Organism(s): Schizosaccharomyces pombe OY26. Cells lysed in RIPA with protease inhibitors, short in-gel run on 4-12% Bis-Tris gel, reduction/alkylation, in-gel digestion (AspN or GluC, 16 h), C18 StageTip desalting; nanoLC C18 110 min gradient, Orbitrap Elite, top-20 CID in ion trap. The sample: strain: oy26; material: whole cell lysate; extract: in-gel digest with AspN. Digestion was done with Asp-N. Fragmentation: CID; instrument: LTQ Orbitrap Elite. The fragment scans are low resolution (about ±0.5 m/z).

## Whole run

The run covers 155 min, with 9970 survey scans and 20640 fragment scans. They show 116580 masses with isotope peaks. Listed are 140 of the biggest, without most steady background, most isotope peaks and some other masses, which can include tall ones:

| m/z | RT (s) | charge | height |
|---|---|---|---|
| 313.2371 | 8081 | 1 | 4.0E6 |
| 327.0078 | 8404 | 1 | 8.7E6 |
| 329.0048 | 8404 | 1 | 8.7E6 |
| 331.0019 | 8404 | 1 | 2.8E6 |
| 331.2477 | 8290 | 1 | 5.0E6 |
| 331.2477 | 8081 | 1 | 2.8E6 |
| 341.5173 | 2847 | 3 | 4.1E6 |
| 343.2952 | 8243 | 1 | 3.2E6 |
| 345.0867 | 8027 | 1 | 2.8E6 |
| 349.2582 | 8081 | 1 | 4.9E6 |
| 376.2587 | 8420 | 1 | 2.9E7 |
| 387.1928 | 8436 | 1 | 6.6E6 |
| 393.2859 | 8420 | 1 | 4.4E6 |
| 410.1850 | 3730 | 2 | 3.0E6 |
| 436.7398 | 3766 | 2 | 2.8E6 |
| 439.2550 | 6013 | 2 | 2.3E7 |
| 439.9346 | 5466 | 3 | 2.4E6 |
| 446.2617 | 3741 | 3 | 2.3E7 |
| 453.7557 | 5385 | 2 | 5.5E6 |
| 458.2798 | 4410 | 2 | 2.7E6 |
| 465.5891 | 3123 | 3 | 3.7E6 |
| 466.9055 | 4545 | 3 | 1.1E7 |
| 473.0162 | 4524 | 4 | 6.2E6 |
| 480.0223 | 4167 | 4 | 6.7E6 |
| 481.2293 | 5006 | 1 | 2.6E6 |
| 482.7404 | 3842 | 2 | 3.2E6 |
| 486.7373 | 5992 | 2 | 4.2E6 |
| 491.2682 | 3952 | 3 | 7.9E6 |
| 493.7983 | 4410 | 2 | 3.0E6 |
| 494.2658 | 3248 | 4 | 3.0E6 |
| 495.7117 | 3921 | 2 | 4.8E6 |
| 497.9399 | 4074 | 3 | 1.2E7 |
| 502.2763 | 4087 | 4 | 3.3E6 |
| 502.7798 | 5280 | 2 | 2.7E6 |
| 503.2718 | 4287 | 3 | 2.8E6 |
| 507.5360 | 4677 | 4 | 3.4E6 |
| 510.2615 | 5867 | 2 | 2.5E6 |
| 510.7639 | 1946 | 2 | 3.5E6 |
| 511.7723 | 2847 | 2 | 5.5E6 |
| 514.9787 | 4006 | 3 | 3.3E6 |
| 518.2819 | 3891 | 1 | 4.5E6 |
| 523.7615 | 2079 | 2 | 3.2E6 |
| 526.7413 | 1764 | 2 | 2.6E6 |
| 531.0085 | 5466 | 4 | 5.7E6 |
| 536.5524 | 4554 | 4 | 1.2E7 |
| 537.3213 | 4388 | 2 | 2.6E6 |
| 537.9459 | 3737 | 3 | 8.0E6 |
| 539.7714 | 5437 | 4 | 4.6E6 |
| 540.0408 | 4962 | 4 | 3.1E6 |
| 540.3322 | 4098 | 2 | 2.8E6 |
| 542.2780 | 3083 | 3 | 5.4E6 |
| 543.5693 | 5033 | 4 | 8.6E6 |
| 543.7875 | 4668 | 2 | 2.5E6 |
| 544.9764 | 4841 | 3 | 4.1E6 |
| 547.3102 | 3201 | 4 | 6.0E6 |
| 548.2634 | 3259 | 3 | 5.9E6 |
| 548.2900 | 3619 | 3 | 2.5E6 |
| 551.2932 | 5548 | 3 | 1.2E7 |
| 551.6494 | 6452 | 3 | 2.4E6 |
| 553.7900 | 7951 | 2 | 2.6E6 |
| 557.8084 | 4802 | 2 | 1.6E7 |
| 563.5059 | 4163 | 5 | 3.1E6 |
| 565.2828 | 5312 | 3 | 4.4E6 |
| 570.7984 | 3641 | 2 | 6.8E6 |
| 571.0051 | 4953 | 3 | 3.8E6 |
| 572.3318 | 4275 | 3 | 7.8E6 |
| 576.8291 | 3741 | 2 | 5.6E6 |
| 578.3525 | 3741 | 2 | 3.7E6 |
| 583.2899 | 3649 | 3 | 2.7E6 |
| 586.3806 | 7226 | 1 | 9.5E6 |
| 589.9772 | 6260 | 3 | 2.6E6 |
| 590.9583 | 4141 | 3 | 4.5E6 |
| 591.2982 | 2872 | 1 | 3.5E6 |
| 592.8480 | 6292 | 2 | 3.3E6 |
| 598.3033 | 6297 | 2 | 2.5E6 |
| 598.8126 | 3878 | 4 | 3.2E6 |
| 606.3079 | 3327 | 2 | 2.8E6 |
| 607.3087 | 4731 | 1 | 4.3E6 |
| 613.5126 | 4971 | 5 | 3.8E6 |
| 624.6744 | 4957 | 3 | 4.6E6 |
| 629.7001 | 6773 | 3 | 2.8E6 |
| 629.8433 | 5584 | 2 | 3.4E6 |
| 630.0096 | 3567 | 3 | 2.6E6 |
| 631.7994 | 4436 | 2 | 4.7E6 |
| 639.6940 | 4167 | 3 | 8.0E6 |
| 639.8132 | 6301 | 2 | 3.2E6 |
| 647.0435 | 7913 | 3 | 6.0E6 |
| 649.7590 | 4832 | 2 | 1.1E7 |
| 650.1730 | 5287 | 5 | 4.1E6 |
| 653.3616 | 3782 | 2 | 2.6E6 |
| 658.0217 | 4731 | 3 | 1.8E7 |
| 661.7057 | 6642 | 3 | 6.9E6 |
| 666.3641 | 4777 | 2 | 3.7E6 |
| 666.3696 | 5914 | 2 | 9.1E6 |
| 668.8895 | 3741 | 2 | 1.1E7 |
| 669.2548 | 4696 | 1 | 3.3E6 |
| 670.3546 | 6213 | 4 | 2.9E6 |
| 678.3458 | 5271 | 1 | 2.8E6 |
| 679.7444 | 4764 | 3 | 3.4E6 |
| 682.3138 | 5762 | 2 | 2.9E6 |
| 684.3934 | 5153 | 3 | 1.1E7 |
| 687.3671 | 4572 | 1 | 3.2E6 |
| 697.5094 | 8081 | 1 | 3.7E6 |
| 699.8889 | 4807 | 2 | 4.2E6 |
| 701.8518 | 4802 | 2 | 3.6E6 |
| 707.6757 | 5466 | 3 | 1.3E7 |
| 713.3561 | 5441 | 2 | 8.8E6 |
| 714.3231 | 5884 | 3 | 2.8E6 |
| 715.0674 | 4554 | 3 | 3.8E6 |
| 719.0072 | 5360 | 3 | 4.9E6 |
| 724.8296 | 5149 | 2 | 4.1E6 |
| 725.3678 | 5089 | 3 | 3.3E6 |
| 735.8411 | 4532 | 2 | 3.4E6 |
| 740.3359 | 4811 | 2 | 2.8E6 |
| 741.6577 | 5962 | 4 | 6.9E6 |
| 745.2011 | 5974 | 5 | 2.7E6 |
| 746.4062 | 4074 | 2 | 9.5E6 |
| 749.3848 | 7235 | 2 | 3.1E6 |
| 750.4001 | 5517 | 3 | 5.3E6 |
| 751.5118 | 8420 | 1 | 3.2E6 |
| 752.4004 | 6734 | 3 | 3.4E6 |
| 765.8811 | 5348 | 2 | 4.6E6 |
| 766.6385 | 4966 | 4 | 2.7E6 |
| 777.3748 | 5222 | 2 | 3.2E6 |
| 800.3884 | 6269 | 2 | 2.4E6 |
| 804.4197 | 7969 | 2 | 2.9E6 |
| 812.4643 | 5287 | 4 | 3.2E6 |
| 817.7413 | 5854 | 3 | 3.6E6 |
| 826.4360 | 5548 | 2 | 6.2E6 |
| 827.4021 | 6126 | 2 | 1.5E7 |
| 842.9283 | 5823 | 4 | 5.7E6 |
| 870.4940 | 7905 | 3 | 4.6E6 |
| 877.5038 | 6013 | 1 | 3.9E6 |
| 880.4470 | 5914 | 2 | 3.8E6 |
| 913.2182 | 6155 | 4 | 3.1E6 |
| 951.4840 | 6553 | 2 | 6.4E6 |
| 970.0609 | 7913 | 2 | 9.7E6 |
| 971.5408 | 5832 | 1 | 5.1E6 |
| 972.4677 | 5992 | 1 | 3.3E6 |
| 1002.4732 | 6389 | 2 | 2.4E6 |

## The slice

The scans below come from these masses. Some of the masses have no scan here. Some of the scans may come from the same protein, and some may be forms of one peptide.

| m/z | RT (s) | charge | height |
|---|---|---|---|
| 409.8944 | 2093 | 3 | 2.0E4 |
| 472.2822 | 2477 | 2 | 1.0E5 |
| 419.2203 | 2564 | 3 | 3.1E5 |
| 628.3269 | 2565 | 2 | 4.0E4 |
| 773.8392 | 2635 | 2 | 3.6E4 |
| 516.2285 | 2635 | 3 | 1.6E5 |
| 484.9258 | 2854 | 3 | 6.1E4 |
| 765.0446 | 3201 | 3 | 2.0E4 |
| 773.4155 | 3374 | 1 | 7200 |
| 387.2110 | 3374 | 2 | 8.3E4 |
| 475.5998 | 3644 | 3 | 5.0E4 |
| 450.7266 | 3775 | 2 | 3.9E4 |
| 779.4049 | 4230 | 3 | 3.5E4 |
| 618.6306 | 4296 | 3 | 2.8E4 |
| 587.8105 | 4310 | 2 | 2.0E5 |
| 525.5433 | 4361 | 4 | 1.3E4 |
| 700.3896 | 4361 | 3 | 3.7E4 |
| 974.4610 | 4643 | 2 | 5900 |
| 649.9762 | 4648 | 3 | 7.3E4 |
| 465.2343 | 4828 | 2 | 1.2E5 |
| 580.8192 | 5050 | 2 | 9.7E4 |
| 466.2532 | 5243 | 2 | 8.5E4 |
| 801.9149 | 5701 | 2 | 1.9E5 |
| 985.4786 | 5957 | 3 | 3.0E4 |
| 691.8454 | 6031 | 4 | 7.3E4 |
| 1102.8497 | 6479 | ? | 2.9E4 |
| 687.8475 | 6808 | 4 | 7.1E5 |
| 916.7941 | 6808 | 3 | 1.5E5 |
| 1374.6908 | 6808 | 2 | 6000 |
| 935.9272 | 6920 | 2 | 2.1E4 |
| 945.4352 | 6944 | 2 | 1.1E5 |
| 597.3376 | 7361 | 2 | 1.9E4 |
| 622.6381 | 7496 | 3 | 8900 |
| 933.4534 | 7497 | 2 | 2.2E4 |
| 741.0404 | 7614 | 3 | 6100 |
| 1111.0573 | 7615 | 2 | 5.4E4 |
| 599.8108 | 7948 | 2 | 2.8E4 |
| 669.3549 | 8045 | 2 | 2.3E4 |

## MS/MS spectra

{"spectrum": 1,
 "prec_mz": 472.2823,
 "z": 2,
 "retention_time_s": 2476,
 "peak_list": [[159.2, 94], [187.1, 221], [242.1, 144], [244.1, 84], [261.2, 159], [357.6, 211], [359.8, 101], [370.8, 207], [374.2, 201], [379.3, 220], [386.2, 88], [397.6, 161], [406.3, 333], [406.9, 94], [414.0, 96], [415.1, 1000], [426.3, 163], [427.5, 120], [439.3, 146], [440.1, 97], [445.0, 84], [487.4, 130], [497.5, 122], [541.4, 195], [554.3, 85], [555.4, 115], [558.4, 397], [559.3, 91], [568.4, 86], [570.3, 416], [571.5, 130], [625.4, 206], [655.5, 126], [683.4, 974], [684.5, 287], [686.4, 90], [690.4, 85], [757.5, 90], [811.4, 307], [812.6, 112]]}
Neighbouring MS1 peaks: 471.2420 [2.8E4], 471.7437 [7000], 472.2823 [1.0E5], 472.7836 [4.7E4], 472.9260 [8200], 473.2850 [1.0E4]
Best match: DAAKAILKN, near certain
Source protein: Probable isocitrate dehydrogenase [NADP], mitochondrial (idp1, O14254)
Peak assignments:
mz,ion
187.1,b2
261.2,y2
374.2,y3
379.3,y7++
386.2,b4
406.3,b8++
415.1,y8++
439.3,b5-H2O
487.4,y4
558.4,y5
559.3,y5 13C
570.3,b6
571.5,b6 13C
683.4,b7
684.5,b7 13C
686.4,y6
757.5,y7
811.4,b8
812.6,b8 13C

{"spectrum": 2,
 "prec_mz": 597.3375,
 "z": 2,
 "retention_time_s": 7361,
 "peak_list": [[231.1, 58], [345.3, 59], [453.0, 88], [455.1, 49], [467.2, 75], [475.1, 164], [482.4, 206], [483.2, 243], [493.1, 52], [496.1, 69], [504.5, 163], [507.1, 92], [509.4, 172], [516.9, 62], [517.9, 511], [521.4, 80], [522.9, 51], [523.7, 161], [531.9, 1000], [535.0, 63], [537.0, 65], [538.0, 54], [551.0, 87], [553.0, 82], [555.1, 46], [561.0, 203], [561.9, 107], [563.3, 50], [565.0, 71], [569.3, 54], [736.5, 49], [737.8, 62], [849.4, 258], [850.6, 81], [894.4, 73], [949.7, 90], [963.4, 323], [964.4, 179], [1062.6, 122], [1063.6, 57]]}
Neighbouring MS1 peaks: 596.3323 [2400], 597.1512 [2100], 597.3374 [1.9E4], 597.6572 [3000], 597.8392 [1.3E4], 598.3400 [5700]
Best match: DAIWHILNVI, near certain
Source protein: Uncharacterized protein C1D4.02c (SPAC1D4.02c, Q10149)
Peak assignments:
mz,ion
231.1,y2
345.3,y3
482.4,b8++
504.5,y8++
531.9,b9++
736.5,b6
849.4,b7
894.4,y7
963.4,b8
964.4,b8 13C
1062.6,b9
1063.6,b9 13C

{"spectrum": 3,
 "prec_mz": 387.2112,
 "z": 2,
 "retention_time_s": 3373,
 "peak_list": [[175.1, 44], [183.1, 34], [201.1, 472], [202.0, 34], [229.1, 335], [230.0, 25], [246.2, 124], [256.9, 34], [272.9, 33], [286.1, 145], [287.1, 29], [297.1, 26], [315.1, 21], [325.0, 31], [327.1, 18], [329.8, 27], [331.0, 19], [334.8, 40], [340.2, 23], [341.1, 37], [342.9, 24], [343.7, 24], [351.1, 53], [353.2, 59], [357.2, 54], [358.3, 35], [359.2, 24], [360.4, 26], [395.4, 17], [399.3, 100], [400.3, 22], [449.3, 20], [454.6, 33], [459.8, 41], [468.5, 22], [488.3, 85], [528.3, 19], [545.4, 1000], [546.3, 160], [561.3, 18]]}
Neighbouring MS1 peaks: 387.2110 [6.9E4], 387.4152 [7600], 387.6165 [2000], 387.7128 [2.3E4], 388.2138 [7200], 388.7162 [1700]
Best match: DLGIEAR, near certain
Source protein: Probable isocitrate dehydrogenase [NADP], mitochondrial (idp1, O14254)
Peak assignments:
mz,ion
175.1,y1
201.1,a2
229.1,b2
246.2,y2
286.1,b3
357.2,y3-H2O
399.3,b4
400.3,b4 13C
488.3,y4
545.4,y5
546.3,y5 13C

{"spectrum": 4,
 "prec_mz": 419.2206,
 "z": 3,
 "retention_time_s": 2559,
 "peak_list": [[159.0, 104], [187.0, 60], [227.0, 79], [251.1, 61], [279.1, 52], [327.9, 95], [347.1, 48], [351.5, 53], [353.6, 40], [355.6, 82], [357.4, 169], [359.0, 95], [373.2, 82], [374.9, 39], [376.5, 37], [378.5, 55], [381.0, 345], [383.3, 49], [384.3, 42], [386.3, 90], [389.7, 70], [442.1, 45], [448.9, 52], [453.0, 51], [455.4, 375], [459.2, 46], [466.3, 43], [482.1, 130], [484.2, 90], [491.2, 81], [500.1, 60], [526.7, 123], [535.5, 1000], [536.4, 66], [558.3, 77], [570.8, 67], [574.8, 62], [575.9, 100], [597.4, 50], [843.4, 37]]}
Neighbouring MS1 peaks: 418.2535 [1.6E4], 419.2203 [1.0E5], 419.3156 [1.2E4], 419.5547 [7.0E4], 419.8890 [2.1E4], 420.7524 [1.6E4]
Best match: DAC(+57.02)AKLLEKHA, near certain
Source protein: Glutamine synthetase (gln1, Q09179)
Peak assignments:
mz,ion
159.0,a2
187.0,b2
227.0,y2
347.1,b3
355.6,y6++
357.4,y9+++
381.0,y10+++
455.4,y8++
466.3,y4-H2O
484.2,y4
526.7,y9-H2O++ or y9-NH3++
535.5,y9++
570.8,y10++
597.4,y5

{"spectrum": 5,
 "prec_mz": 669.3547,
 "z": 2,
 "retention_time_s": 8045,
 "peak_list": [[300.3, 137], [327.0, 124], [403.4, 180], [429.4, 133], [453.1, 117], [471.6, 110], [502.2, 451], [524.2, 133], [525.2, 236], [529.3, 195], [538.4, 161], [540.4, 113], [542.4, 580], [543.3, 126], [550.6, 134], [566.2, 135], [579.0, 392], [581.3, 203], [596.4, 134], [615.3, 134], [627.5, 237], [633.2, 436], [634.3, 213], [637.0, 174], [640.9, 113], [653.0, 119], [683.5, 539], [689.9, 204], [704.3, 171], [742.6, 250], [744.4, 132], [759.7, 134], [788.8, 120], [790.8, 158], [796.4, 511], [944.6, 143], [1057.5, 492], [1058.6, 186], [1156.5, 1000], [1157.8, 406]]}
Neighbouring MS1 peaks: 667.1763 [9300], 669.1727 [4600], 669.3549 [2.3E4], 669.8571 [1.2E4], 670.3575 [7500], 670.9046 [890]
Best match: DAIELLSAMLVY, near certain
Source protein: Cyclin-dependent kinase 1 (cdc2, P04551)
Peak assignments:
mz,ion
300.3,b3
429.4,b4
524.2,b5-H2O
525.2,y4
542.4,b5
543.3,b5 13C
596.4,y5
683.5,y6
742.6,b7
796.4,y7
944.6,b9
1057.5,b10
1058.6,b10 13C
1156.5,b11

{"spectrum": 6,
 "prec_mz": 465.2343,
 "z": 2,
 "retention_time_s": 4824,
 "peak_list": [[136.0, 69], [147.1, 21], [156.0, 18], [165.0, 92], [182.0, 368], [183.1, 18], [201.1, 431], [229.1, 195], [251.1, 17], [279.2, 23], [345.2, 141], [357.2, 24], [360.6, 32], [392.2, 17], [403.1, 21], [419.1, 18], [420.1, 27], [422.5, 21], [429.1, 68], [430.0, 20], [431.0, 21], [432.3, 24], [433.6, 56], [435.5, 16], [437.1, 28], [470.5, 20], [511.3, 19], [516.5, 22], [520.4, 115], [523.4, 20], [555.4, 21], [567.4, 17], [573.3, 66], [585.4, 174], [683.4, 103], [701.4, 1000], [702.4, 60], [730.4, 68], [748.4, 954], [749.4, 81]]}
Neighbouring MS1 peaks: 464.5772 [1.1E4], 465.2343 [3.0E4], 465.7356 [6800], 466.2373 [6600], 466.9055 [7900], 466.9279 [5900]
Best match: DIKLDYY, near certain
Source protein: Probable isocitrate dehydrogenase [NADP], mitochondrial (idp1, O14254)
Peak assignments:
mz,ion
136.0,Imm-Y
165.0,y1-NH3
182.0,y1
201.1,a2
229.1,b2
345.2,y2
357.2,b3
555.4,y4-H2O
573.3,y4
585.4,b5
683.4,y5-H2O
701.4,y5
702.4,y5 13C
730.4,b6-H2O
748.4,b6
749.4,b6 13C

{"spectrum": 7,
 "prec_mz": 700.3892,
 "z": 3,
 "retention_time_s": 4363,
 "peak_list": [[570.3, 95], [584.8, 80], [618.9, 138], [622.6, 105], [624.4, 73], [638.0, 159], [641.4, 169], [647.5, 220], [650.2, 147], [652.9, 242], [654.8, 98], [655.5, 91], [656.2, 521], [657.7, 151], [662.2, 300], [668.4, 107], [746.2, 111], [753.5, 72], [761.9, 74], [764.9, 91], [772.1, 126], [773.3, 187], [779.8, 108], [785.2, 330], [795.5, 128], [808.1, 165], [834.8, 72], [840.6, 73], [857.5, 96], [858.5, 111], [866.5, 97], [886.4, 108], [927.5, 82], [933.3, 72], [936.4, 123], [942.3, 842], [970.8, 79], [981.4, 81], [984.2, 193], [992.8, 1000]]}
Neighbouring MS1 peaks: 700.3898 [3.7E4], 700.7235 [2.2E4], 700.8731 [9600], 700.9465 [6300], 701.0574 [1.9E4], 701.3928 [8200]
Best match: DAAKAILKNDVGIKC(+57.02)ATITP, very likely
Source protein: Probable isocitrate dehydrogenase [NADP], mitochondrial (idp1, O14254)
Peak assignments:
mz,ion
570.3,b6 or b11++
834.8,b16++
857.5,y16++
933.3,b18-H2O++
942.3,b18++
992.8,y19++ or b19++

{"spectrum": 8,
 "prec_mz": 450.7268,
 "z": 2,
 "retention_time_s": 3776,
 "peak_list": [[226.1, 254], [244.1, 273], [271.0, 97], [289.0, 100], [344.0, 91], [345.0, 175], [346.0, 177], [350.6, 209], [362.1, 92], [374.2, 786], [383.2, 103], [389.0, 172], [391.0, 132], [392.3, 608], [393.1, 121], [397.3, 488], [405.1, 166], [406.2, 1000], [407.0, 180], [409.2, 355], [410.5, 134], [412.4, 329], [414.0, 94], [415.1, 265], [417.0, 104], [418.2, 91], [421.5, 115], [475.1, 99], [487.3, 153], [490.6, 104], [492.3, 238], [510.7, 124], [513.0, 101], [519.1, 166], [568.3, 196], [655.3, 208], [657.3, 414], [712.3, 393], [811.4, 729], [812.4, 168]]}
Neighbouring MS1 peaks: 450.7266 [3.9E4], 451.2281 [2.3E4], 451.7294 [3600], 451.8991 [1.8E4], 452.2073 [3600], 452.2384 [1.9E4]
Best match: DKFTYGVA, near certain
Source protein: Glutamine synthetase (gln1, Q09179)
Peak assignments:
mz,ion
226.1,b2-H2O
244.1,b2
374.2,b3-NH3
391.0,b3
406.2,b7++
409.2,y4
475.1,b4-NH3
492.3,b4
655.3,b5
657.3,y6
712.3,b6
811.4,b7
812.4,b7 13C

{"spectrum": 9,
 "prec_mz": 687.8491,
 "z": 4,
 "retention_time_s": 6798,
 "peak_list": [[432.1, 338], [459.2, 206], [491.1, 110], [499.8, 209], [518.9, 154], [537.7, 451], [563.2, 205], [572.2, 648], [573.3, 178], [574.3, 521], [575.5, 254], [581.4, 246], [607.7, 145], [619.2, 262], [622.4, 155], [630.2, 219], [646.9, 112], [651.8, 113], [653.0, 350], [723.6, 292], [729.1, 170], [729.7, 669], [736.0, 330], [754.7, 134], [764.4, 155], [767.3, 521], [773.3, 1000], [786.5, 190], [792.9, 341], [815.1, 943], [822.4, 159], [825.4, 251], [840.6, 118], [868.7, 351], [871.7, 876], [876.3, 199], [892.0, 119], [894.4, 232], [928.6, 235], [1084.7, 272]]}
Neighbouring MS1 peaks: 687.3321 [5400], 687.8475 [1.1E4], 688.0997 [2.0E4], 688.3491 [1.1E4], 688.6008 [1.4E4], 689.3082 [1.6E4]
Best match: DRRPASSIDPYLVTGIITETMFEH, very likely
Source protein: Glutamine synthetase (gln1, Q09179)
Peak assignments:
mz,ion
432.1,y3
499.8,b9++
563.2,y4
581.4,b16+++
619.2,b17+++
653.0,b18+++
729.7,b20+++
736.0,b13++
773.3,b21+++
786.5,b14++
815.1,b15++
871.7,b16++
876.3,y7-H2O or y15++
894.4,y7
1084.7,b20-H2O++

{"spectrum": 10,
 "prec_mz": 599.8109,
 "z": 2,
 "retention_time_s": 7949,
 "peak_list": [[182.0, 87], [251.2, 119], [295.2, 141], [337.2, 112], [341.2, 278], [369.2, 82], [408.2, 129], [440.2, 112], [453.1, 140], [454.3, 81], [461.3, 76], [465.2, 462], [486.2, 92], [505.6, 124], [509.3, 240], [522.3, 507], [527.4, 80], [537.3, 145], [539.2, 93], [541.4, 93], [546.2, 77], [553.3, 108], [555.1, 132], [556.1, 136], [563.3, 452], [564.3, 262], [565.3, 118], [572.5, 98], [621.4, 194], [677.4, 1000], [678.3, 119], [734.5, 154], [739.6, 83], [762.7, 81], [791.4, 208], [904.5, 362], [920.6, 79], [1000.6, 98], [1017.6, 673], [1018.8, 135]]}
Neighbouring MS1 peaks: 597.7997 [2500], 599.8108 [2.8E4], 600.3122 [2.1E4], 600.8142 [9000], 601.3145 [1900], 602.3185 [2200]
Best match: DYWIVNILY, near certain
Source protein: Dolichyl-phosphate-mannose--protein mannosyltransferase 2 (ogm2, Q9C100)
Peak assignments:
mz,ion
182.0,y1
251.2,a2
295.2,y2
408.2,y3
465.2,b3
522.3,y4
621.4,y5
677.4,b5
678.3,b5 13C
734.5,y6
791.4,b6
904.5,b7
920.6,y7
1000.6,b8-NH3
1017.6,b8

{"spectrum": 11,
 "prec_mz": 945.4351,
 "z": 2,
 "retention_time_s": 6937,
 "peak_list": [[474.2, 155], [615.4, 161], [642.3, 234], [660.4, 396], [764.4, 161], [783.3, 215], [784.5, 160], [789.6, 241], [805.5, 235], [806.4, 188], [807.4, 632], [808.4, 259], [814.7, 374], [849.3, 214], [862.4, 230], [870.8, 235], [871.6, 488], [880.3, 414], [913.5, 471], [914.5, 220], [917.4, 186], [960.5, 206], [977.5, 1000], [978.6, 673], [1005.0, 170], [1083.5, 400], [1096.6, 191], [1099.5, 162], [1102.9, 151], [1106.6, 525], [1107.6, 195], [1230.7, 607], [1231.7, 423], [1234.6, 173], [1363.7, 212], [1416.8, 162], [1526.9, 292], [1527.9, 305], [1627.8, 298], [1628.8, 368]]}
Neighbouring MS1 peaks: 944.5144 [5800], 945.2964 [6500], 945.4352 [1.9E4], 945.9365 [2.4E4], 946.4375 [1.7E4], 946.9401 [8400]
Best match: DKETWFGIEQEYTML, near certain
Source protein: Glutamine synthetase (gln1, Q09179)
Peak assignments:
mz,ion
474.2,b4
642.3,b5-H2O
660.4,b5
784.5,y6
789.6,b6-H2O
807.4,b6
808.4,b6 13C
814.7,b13++
913.5,y7
914.5,y7 13C
960.5,b8-NH3
977.5,b8
978.6,b8 13C
1083.5,y9
1106.6,b9
1107.6,b9 13C
1230.7,y10
1231.7,y10 13C
1234.6,b10
1363.7,b11
1416.8,y11
1526.9,b12
1527.9,b12 13C
1627.8,b13

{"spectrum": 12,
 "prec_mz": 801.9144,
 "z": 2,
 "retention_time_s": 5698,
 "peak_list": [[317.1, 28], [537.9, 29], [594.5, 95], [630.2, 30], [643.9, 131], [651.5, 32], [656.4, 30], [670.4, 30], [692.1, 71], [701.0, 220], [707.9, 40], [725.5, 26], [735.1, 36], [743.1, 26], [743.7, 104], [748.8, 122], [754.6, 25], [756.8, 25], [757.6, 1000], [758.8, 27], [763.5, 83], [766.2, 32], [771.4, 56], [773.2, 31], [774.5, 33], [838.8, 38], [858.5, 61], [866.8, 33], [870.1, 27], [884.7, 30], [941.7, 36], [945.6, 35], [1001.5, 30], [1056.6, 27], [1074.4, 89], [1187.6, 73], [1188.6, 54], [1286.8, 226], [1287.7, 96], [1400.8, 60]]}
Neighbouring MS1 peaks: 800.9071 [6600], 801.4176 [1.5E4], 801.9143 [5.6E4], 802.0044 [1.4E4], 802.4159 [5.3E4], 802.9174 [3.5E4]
Best match: DAVKSELDSELVNIA, near certain
Source protein: Probable isocitrate dehydrogenase [NADP], mitochondrial (idp1, O14254)
Peak assignments:
mz,ion
317.1,y3
594.5,b11++
630.2,b6
643.9,b12++
701.0,b13++
725.5,b7-H2O
748.8,b14-H2O++ or b14-NH3++
757.6,b14++
858.5,b8
945.6,b9
1056.6,b10-H2O
1074.4,b10
1187.6,b11
1188.6,b11 13C
1286.8,b12
1287.7,b12 13C
1400.8,b13

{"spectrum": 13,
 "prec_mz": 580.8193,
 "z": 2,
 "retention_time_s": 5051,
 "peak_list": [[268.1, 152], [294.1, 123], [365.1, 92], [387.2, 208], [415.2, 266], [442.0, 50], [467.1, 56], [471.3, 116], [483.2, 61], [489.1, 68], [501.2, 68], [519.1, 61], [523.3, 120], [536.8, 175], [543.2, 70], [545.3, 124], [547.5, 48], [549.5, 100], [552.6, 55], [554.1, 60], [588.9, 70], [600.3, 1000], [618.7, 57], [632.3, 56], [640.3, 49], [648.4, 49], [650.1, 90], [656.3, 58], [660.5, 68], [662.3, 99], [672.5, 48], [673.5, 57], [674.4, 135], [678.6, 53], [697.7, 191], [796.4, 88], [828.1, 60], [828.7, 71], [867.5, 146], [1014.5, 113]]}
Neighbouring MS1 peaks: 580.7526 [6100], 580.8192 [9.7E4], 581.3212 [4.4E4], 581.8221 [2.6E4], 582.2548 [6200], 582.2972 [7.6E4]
Best match: (+42.01)-SKAATVPVAFQ, near certain
Source protein: T-complex protein 1 subunit delta (cct4, P50999)
Peak assignments:
mz,ion
294.1,y2
365.1,y3
483.2,b5-H2O
501.2,b5
543.2,y5-H2O
600.3,b6
796.4,b8
867.5,b9
1014.5,b10

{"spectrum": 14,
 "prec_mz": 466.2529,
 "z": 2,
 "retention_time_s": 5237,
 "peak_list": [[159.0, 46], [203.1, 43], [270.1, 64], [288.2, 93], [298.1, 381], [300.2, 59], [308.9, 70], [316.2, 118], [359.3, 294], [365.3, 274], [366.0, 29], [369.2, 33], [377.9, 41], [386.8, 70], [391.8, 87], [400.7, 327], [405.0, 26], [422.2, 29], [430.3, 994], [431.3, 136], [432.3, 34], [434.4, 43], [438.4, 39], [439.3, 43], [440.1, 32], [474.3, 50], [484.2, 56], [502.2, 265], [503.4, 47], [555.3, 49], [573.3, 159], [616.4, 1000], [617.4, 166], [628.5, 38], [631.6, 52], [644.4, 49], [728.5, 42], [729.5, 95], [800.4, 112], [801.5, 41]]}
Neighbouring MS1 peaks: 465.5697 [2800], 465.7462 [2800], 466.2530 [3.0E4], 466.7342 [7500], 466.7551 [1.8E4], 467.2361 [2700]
Best match: DSLWAARL, near certain
Source protein: Uncharacterized protein C18E5.01 (SPBC18E5.01, O59681)
Peak assignments:
mz,ion
159.0,Imm-W
203.1,b2
270.1,y2-H2O
288.2,y2 or a3
298.1,b3-H2O
316.2,b3
359.3,y3
365.3,y6++
400.7,b7++
430.3,y4
431.3,y4 13C
474.3,a4
484.2,b4-H2O
502.2,b4
503.4,b4 13C
555.3,b5-H2O
573.3,b5
616.4,y5
617.4,y5 13C
644.4,b6
729.5,y6
800.4,b7
801.5,b7 13C

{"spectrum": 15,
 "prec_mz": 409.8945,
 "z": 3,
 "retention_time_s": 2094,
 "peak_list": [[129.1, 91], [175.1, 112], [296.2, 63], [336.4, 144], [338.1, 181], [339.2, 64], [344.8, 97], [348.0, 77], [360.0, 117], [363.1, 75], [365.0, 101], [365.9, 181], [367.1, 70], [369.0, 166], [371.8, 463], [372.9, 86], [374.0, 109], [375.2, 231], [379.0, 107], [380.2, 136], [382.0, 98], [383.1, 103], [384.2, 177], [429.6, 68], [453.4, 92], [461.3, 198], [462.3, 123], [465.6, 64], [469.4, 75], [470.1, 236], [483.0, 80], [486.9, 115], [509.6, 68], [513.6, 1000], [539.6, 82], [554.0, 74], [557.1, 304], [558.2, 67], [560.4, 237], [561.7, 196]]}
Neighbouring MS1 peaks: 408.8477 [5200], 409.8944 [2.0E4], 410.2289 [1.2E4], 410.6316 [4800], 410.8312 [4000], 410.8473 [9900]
Best match: DPRVATNVDLK, toss-up
Source protein: T-complex protein 1 subunit delta (cct4, P50999), if the peptide is right
Peak assignments:
mz,ion
129.1,y1-H2O
371.8,y10+++
375.2,y3
557.1,y10++

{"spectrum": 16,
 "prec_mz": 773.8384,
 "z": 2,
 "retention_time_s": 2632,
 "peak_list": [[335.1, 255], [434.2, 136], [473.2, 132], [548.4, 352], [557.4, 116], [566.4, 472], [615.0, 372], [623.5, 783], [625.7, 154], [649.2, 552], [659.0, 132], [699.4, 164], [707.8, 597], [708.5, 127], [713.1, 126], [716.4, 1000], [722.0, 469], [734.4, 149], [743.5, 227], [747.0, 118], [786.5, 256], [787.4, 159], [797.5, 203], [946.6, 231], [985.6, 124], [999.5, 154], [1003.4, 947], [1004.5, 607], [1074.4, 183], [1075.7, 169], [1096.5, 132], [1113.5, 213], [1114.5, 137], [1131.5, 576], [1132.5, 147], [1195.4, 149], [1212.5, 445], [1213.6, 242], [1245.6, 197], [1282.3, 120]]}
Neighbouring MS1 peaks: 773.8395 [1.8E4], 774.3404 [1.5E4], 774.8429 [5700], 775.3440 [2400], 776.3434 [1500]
Best match: DWNGAGC(+57.02)HTNVSTK, near certain
Source protein: Glutamine synthetase (gln1, Q09179)
Peak assignments:
mz,ion
335.1,y3
434.2,y4
473.2,b4
548.4,y5
557.4,b10++ or y11-H2O++
566.4,y11++
623.5,y12++
649.2,y6
716.4,y13++
786.5,y7
787.4,y7 13C
946.6,y8
999.5,b9
1003.4,y9
1004.5,y9 13C
1074.4,y10
1096.5,b10-NH3
1113.5,b10 or y11-H2O
1131.5,y11
1132.5,y11 13C
1195.4,b11-NH3
1212.5,b11
1213.6,b11 13C
1245.6,y12

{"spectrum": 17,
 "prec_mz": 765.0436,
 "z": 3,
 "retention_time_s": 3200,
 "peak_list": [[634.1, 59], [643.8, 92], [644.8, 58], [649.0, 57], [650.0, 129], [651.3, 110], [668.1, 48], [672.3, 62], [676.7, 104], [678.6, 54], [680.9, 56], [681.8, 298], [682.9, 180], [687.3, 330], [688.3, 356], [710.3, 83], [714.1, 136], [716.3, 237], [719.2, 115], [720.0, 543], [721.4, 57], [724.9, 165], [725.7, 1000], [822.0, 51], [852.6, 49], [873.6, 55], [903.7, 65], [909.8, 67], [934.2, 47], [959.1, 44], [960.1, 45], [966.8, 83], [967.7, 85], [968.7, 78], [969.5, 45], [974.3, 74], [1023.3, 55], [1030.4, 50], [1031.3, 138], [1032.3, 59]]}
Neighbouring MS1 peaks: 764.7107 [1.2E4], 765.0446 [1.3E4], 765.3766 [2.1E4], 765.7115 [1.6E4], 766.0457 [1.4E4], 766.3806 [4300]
Best match: no reliable match

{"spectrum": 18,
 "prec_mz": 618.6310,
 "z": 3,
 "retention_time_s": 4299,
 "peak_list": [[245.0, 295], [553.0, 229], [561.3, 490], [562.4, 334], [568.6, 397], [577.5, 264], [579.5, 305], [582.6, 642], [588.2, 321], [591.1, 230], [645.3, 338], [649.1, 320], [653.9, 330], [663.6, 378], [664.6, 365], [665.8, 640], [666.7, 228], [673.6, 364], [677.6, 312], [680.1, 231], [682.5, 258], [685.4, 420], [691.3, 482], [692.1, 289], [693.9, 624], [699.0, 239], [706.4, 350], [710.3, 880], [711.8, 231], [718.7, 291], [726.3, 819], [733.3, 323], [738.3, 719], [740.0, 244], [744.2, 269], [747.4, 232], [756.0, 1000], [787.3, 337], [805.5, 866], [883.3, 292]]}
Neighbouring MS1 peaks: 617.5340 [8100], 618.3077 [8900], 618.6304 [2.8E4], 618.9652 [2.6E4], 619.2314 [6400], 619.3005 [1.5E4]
Best match: DEVEFIC(+57.02)KSTGC(+57.02)KPIA, very likely
Source protein: T-complex protein 1 subunit delta (cct4, P50999)
Peak assignments:
mz,ion
245.0,b2
561.3,y10++
588.2,y5
645.3,y6
682.5,y12-H2O++
691.3,y12++
733.3,b6
756.0,y13++
805.5,y14++
883.3,b15++

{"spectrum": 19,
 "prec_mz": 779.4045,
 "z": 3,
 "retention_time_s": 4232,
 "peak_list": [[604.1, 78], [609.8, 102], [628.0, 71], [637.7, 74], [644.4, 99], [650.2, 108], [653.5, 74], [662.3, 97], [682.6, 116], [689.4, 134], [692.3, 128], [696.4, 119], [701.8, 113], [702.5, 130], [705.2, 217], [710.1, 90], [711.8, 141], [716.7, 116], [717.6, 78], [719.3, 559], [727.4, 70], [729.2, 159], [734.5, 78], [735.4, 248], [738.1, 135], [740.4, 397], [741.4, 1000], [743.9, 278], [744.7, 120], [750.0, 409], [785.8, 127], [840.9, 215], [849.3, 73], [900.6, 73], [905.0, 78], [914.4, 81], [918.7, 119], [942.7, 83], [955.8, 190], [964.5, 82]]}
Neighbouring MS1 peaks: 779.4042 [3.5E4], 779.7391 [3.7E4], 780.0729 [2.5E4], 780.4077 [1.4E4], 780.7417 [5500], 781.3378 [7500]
Best match: DLRLTGRHETGSIDKFTYGVA, very likely
Source protein: Glutamine synthetase (gln1, Q09179)
Peak assignments:
mz,ion
662.3,b12++
719.3,b13++
741.4,y20+++
750.0,b20+++
840.9,y15++ or b15++
900.6,y8
905.0,b16-H2O++
964.5,b17++

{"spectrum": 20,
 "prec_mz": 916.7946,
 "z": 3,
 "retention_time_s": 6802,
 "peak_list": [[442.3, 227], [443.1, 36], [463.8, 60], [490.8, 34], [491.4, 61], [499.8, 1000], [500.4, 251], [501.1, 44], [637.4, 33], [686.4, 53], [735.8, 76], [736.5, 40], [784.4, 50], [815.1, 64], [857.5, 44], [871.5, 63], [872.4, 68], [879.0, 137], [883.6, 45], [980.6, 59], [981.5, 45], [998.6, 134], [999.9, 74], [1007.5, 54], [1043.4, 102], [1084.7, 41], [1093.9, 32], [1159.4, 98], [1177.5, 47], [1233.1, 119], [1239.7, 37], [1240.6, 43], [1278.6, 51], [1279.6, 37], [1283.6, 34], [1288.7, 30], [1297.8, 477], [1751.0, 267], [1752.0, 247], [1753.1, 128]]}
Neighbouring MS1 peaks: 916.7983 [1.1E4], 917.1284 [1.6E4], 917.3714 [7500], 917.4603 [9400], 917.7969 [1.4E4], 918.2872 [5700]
The same neutral mass as scan 9, at another charge and at about the same time. Shared peaks include that scan's b9++, b13++, b15++ and b16++.
Best match: DRRPASSIDPYLVTGIITETMFEH, very likely
Source protein: Glutamine synthetase (gln1, Q09179)
Peak assignments:
mz,ion
442.3,b8++
499.8,b9++
686.4,b12++
735.8,b13++
815.1,b15++
871.5,b16++
879.0,y23+++
883.6,b8
980.6,b9-H2O
998.6,b9
1007.5,y8
1043.4,b19++
1084.7,b20-H2O++
1093.9,b20++
1159.4,b21++
1177.5,y10
1233.1,b22++
1240.6,b11-H2O
1278.6,y11
1279.6,y11 13C
1751.0,y15
1752.0,y15 13C

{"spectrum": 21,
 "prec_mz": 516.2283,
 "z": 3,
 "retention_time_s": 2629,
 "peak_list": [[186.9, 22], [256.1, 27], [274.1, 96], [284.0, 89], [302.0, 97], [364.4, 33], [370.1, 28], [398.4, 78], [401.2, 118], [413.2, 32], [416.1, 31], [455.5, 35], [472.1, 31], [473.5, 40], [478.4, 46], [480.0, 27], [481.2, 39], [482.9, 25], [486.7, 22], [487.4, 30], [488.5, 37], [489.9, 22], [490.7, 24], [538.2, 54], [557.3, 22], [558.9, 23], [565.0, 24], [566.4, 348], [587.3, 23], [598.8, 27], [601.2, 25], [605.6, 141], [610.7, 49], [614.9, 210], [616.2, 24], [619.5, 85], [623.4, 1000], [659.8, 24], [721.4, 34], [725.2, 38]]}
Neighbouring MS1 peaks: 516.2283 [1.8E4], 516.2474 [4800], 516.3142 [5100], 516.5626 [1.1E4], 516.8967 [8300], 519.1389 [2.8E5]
Best match: DWNGAGC(+57.02)HTNVSTK, very likely
Source protein: Glutamine synthetase (gln1, Q09179)
Peak assignments:
mz,ion
274.1,a2
284.0,b2-H2O
302.0,b2
566.4,y11++
601.2,b6
623.4,y12++

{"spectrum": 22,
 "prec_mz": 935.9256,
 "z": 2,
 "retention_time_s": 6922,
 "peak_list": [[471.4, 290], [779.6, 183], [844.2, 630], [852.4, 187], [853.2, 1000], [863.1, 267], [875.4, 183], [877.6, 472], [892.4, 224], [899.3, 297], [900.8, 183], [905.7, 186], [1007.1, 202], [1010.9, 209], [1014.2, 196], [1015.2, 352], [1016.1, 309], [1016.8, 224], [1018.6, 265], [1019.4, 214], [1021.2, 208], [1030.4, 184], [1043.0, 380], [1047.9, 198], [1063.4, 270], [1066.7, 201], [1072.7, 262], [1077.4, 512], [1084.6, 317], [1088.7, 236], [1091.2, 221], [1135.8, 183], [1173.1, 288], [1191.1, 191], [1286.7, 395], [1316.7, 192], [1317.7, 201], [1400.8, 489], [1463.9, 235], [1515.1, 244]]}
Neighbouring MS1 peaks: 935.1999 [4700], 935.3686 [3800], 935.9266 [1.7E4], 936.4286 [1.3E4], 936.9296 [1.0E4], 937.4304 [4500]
Best match: DQIGMFC(+57.02)YTGLNPQQV, very likely
Source protein: Aspartate aminotransferase, mitochondrial (SPBC725.01, O94320)
Peak assignments:
mz,ion
471.4,y4
852.4,b7
1286.7,b11
1400.8,b12

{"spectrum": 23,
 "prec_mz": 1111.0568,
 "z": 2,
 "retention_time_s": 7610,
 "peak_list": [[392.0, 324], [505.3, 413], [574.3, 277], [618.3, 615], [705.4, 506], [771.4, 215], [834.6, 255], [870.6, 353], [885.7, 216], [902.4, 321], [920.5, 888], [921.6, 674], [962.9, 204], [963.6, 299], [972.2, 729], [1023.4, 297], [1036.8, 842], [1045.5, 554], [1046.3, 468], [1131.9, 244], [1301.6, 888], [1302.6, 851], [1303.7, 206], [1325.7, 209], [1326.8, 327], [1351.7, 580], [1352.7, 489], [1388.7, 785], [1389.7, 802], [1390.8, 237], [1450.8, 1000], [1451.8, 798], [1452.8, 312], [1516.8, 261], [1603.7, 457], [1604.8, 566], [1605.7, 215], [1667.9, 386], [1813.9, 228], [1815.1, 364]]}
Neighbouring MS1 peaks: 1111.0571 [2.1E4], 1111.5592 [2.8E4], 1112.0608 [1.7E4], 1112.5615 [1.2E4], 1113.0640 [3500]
Best match: DLYLLSKSPNGYVDTFEFL, near certain
Source protein: Probable isocitrate dehydrogenase [NADP], mitochondrial (idp1, O14254)
Peak assignments:
mz,ion
505.3,b4
618.3,b5
705.4,b6
771.4,y6
870.6,y7
902.4,b8-H2O
920.5,b8
962.9,b17-H2O++
972.2,b17++
1045.5,b18++
1301.6,y11
1302.6,y11 13C
1351.7,b12
1352.7,b12 13C
1388.7,y12
1389.7,y12 13C
1450.8,b13
1451.8,b13 13C
1516.8,y13
1603.7,y14
1604.8,y14 13C
1813.9,b16

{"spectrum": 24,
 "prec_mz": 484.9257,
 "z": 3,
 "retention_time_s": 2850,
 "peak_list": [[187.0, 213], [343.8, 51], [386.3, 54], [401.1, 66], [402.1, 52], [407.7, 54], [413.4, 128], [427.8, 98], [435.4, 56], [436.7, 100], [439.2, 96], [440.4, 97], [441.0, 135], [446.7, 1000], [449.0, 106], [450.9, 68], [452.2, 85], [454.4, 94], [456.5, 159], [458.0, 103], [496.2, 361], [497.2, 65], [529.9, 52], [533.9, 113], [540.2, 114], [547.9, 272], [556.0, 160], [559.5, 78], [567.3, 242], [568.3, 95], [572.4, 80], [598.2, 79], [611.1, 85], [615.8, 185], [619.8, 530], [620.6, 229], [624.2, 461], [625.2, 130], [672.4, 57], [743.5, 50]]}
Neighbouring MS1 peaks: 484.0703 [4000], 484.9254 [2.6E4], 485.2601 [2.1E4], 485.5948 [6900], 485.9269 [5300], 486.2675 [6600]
Best match: DVKKMNLGAGTYR, near certain
Source protein: Aspartate aminotransferase, mitochondrial (SPBC725.01, O94320)
Peak assignments:
mz,ion
187.0,a2
439.2,y3
446.7,y12+++
496.2,y4
497.2,y4 13C
556.0,y10++
567.3,y5
568.3,y5 13C
619.8,y11++
624.2,y6
625.2,y6 13C

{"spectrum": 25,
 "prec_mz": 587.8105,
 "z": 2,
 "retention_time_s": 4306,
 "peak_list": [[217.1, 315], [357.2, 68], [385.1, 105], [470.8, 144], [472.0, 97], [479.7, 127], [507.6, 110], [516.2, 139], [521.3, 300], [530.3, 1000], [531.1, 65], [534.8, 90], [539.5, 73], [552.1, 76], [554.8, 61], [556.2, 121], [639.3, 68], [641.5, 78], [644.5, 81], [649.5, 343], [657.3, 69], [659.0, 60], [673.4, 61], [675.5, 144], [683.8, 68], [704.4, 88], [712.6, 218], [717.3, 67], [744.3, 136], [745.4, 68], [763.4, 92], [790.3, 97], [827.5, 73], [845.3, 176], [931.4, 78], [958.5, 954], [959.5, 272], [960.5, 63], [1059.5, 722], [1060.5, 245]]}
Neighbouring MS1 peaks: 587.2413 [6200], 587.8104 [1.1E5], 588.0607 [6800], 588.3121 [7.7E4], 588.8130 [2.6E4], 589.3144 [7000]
Best match: DVGIKC(+57.02)ATITP, very likely; VDGIKC(+57.02)ATITP, long shot
These differ by one swap of neighbours.
Source protein: Probable isocitrate dehydrogenase [NADP], mitochondrial (idp1, O14254)
Peak assignments, assuming the first:
mz,ion
217.1,y2
357.2,a4
385.1,b4
479.7,b9++
521.3,y10-H2O++ or b10-H2O++
530.3,y10++ or b10++
673.4,b6
744.3,b7
745.4,b7 13C
790.3,y7
827.5,b8-H2O
845.3,b8
958.5,b9
959.5,b9 13C
1059.5,y10
1060.5,y10 13C

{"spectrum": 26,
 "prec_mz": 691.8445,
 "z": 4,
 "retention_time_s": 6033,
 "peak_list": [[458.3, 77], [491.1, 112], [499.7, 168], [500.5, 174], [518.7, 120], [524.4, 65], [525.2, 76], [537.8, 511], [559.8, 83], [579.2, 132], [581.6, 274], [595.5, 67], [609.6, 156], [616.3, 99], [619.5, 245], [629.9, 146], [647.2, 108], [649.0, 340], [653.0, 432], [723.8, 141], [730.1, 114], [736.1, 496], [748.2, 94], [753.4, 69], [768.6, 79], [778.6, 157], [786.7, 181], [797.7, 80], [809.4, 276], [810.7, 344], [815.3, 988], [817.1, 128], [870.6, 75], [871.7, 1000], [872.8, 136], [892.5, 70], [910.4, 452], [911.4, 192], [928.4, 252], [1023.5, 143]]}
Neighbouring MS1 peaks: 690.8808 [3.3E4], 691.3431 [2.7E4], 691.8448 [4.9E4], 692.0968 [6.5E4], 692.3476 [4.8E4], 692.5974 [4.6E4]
Compared with scan 9, this peptide measures about 15.98 Da heavier. Recurring here: that scan's b9++, b13++, b14++, b15++, b16++, b16+++ and b18+++. Shifted by that mass, divided by the ion's charge: that scan's b21+++ to 778.6, y4 to 579.2, y7 to 910.4.
Best match: DRRPASSIDPYLVTGIITETM(+15.99)FEH, near certain
Source protein: Glutamine synthetase (gln1, Q09179)
Peak assignments:
mz,ion
499.7,b9++
525.2,b4
579.2,y4
581.6,b16+++
629.9,b11++
653.0,b18+++
736.1,b13++
753.4,b7-NH3
778.6,b21+++
786.7,b14++
809.4,y6
815.3,b15++
870.6,b23+++
871.7,b16++
892.5,y7-H2O
910.4,y7
911.4,y7 13C
928.4,b17++
1023.5,y8

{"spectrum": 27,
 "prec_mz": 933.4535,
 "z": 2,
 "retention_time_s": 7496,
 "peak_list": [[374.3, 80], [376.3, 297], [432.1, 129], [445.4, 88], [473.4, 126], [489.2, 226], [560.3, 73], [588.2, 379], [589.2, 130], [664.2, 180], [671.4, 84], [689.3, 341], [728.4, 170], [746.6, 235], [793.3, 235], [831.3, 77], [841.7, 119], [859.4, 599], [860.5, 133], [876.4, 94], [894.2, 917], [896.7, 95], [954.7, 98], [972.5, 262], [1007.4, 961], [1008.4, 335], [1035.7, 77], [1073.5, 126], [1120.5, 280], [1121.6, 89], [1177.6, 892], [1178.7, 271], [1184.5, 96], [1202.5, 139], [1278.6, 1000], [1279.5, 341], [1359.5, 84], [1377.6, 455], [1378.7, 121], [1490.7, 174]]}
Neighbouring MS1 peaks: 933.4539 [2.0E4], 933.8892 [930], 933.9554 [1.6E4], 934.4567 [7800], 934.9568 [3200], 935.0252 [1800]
Compared with scan 20, this peptide measures about 882.47 Da lighter. Shared peaks include that scan's y8, y10 and y11.
Best match: DPYLVTGIITETMFEH, near certain
Source protein: Glutamine synthetase (gln1, Q09179)
Peak assignments:
mz,ion
376.3,b3
432.1,y3
489.2,b4
560.3,a5
588.2,b5
589.2,b5 13C
664.2,y5
671.4,b6-H2O
689.3,b6
728.4,b7-H2O
793.3,y6
831.3,a8
859.4,b8
860.5,b8 13C
876.4,y7-H2O or y15++
894.2,y7
972.5,b9
1007.4,y8
1008.4,y8 13C
1073.5,b10
1120.5,y9
1121.6,y9 13C
1177.6,y10
1178.7,y10 13C
1184.5,b11-H2O
1202.5,b11
1278.6,y11
1279.5,y11 13C
1359.5,y12-H2O
1377.6,y12
1378.7,y12 13C
1490.7,y13

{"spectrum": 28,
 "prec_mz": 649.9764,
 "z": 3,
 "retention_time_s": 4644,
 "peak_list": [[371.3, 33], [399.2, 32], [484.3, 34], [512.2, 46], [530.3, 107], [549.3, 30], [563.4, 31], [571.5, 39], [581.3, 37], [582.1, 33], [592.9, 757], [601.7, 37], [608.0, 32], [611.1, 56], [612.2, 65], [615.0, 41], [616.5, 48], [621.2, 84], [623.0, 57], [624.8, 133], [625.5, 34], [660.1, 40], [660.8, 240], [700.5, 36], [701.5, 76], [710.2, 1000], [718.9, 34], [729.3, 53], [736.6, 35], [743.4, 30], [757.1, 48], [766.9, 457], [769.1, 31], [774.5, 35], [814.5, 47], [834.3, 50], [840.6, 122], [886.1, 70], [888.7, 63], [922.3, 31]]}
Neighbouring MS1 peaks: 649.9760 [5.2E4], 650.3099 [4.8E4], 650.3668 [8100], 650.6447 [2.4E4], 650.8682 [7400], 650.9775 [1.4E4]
Best match: DGPFLVASNRYLNHGQC(+57.02), very likely
Source protein: Uncharacterized protein C18E5.01 (SPBC18E5.01, O59681)
Peak assignments:
mz,ion
399.2,b4-H2O
512.2,b5-H2O
530.3,b5
581.3,y9++
592.9,y15+++
624.8,y10++
700.5,b7
710.2,y12++ or y6-H2O

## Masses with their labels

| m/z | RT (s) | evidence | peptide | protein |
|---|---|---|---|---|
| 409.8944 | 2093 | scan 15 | DPRVATNVDLK (uncertain) | cct4, if the peptide is right |
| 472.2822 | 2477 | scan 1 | DAAKAILKN | idp1 |
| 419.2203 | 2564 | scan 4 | DAC(+57.02)AKLLEKHA | gln1 |
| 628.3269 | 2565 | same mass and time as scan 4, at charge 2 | DAC(+57.02)AKLLEKHA | gln1 |
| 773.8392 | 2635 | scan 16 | DWNGAGC(+57.02)HTNVSTK | gln1 |
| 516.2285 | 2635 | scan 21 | DWNGAGC(+57.02)HTNVSTK | gln1 |
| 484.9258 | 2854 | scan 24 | DVKKMNLGAGTYR | SPBC725.01 |
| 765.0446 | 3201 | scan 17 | unknown | - |
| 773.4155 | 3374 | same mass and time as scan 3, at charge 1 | DLGIEAR | idp1 |
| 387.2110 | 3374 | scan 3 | DLGIEAR | idp1 |
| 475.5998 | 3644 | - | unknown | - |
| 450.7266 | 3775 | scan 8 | DKFTYGVA | gln1 |
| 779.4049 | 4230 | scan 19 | DLRLTGRHETGSIDKFTYGVA | gln1 |
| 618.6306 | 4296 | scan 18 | DEVEFIC(+57.02)KSTGC(+57.02)KPIA | cct4 |
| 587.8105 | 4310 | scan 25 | DVGIKC(+57.02)ATITP | idp1 |
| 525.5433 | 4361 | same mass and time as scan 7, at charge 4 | DAAKAILKNDVGIKC(+57.02)ATITP | idp1 |
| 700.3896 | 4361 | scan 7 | DAAKAILKNDVGIKC(+57.02)ATITP | idp1 |
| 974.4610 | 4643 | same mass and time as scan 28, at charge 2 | DGPFLVASNRYLNHGQC(+57.02) | SPBC18E5.01 |
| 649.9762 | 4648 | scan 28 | DGPFLVASNRYLNHGQC(+57.02) | SPBC18E5.01 |
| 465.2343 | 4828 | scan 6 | DIKLDYY | idp1 |
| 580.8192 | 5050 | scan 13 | (+42.01)-SKAATVPVAFQ | cct4 |
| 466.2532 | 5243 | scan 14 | DSLWAARL | SPBC18E5.01 |
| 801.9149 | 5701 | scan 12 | DAVKSELDSELVNIA | idp1 |
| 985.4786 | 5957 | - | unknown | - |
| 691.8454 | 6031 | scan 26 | DRRPASSIDPYLVTGIITETM(+15.99)FEH | gln1 |
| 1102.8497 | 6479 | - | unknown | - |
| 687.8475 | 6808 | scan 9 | DRRPASSIDPYLVTGIITETMFEH | gln1 |
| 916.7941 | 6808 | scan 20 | DRRPASSIDPYLVTGIITETMFEH | gln1 |
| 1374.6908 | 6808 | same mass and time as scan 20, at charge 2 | DRRPASSIDPYLVTGIITETMFEH | gln1 |
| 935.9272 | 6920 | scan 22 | DQIGMFC(+57.02)YTGLNPQQV | SPBC725.01 |
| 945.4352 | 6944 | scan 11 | DKETWFGIEQEYTML | gln1 |
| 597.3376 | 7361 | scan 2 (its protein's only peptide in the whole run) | DAIWHILNVI | SPAC1D4.02c (rests on one peptide) |
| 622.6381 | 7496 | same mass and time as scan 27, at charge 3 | DPYLVTGIITETMFEH | gln1 |
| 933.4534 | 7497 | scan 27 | DPYLVTGIITETMFEH | gln1 |
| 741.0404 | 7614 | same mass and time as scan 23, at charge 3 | DLYLLSKSPNGYVDTFEFL | idp1 |
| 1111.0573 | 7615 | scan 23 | DLYLLSKSPNGYVDTFEFL | idp1 |
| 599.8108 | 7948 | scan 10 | DYWIVNILY | ogm2 |
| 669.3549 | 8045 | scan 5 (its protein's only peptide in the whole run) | DAIELLSAMLVY | cdc2 (rests on one peptide) |

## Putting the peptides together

- Scans 1, 3, 6, 7, 12, 23 and 25: 7 peptides of Probable isocitrate dehydrogenase [NADP], mitochondrial (idp1, O14254). These scans cover residues 67-80, 90-109 and 406-439 of its 439 residues.
- Scans 4, 8, 9, 11, 16, 19, 20, 21, 26 and 27: 7 peptides of Glutamine synthetase (gln1, Q09179). These scans cover residues 116-141, 247-260, 294-314 and 336-359 of its 359 residues.
- Scans 13 and 18: 2 peptides of T-complex protein 1 subunit delta (cct4, P50999). These scans cover residues 2-12 and 320-335 of its 527 residues. Scan 15 may belong here too.
- Scans 14 and 28: 2 peptides of Uncharacterized protein C18E5.01 (SPBC18E5.01, O59681). These scans cover residues 239-263 of its 342 residues.
- Scans 22 and 24: 2 peptides of Aspartate aminotransferase, mitochondrial (SPBC725.01, O94320). These scans cover residues 63-75 and 382-397 of its 437 residues.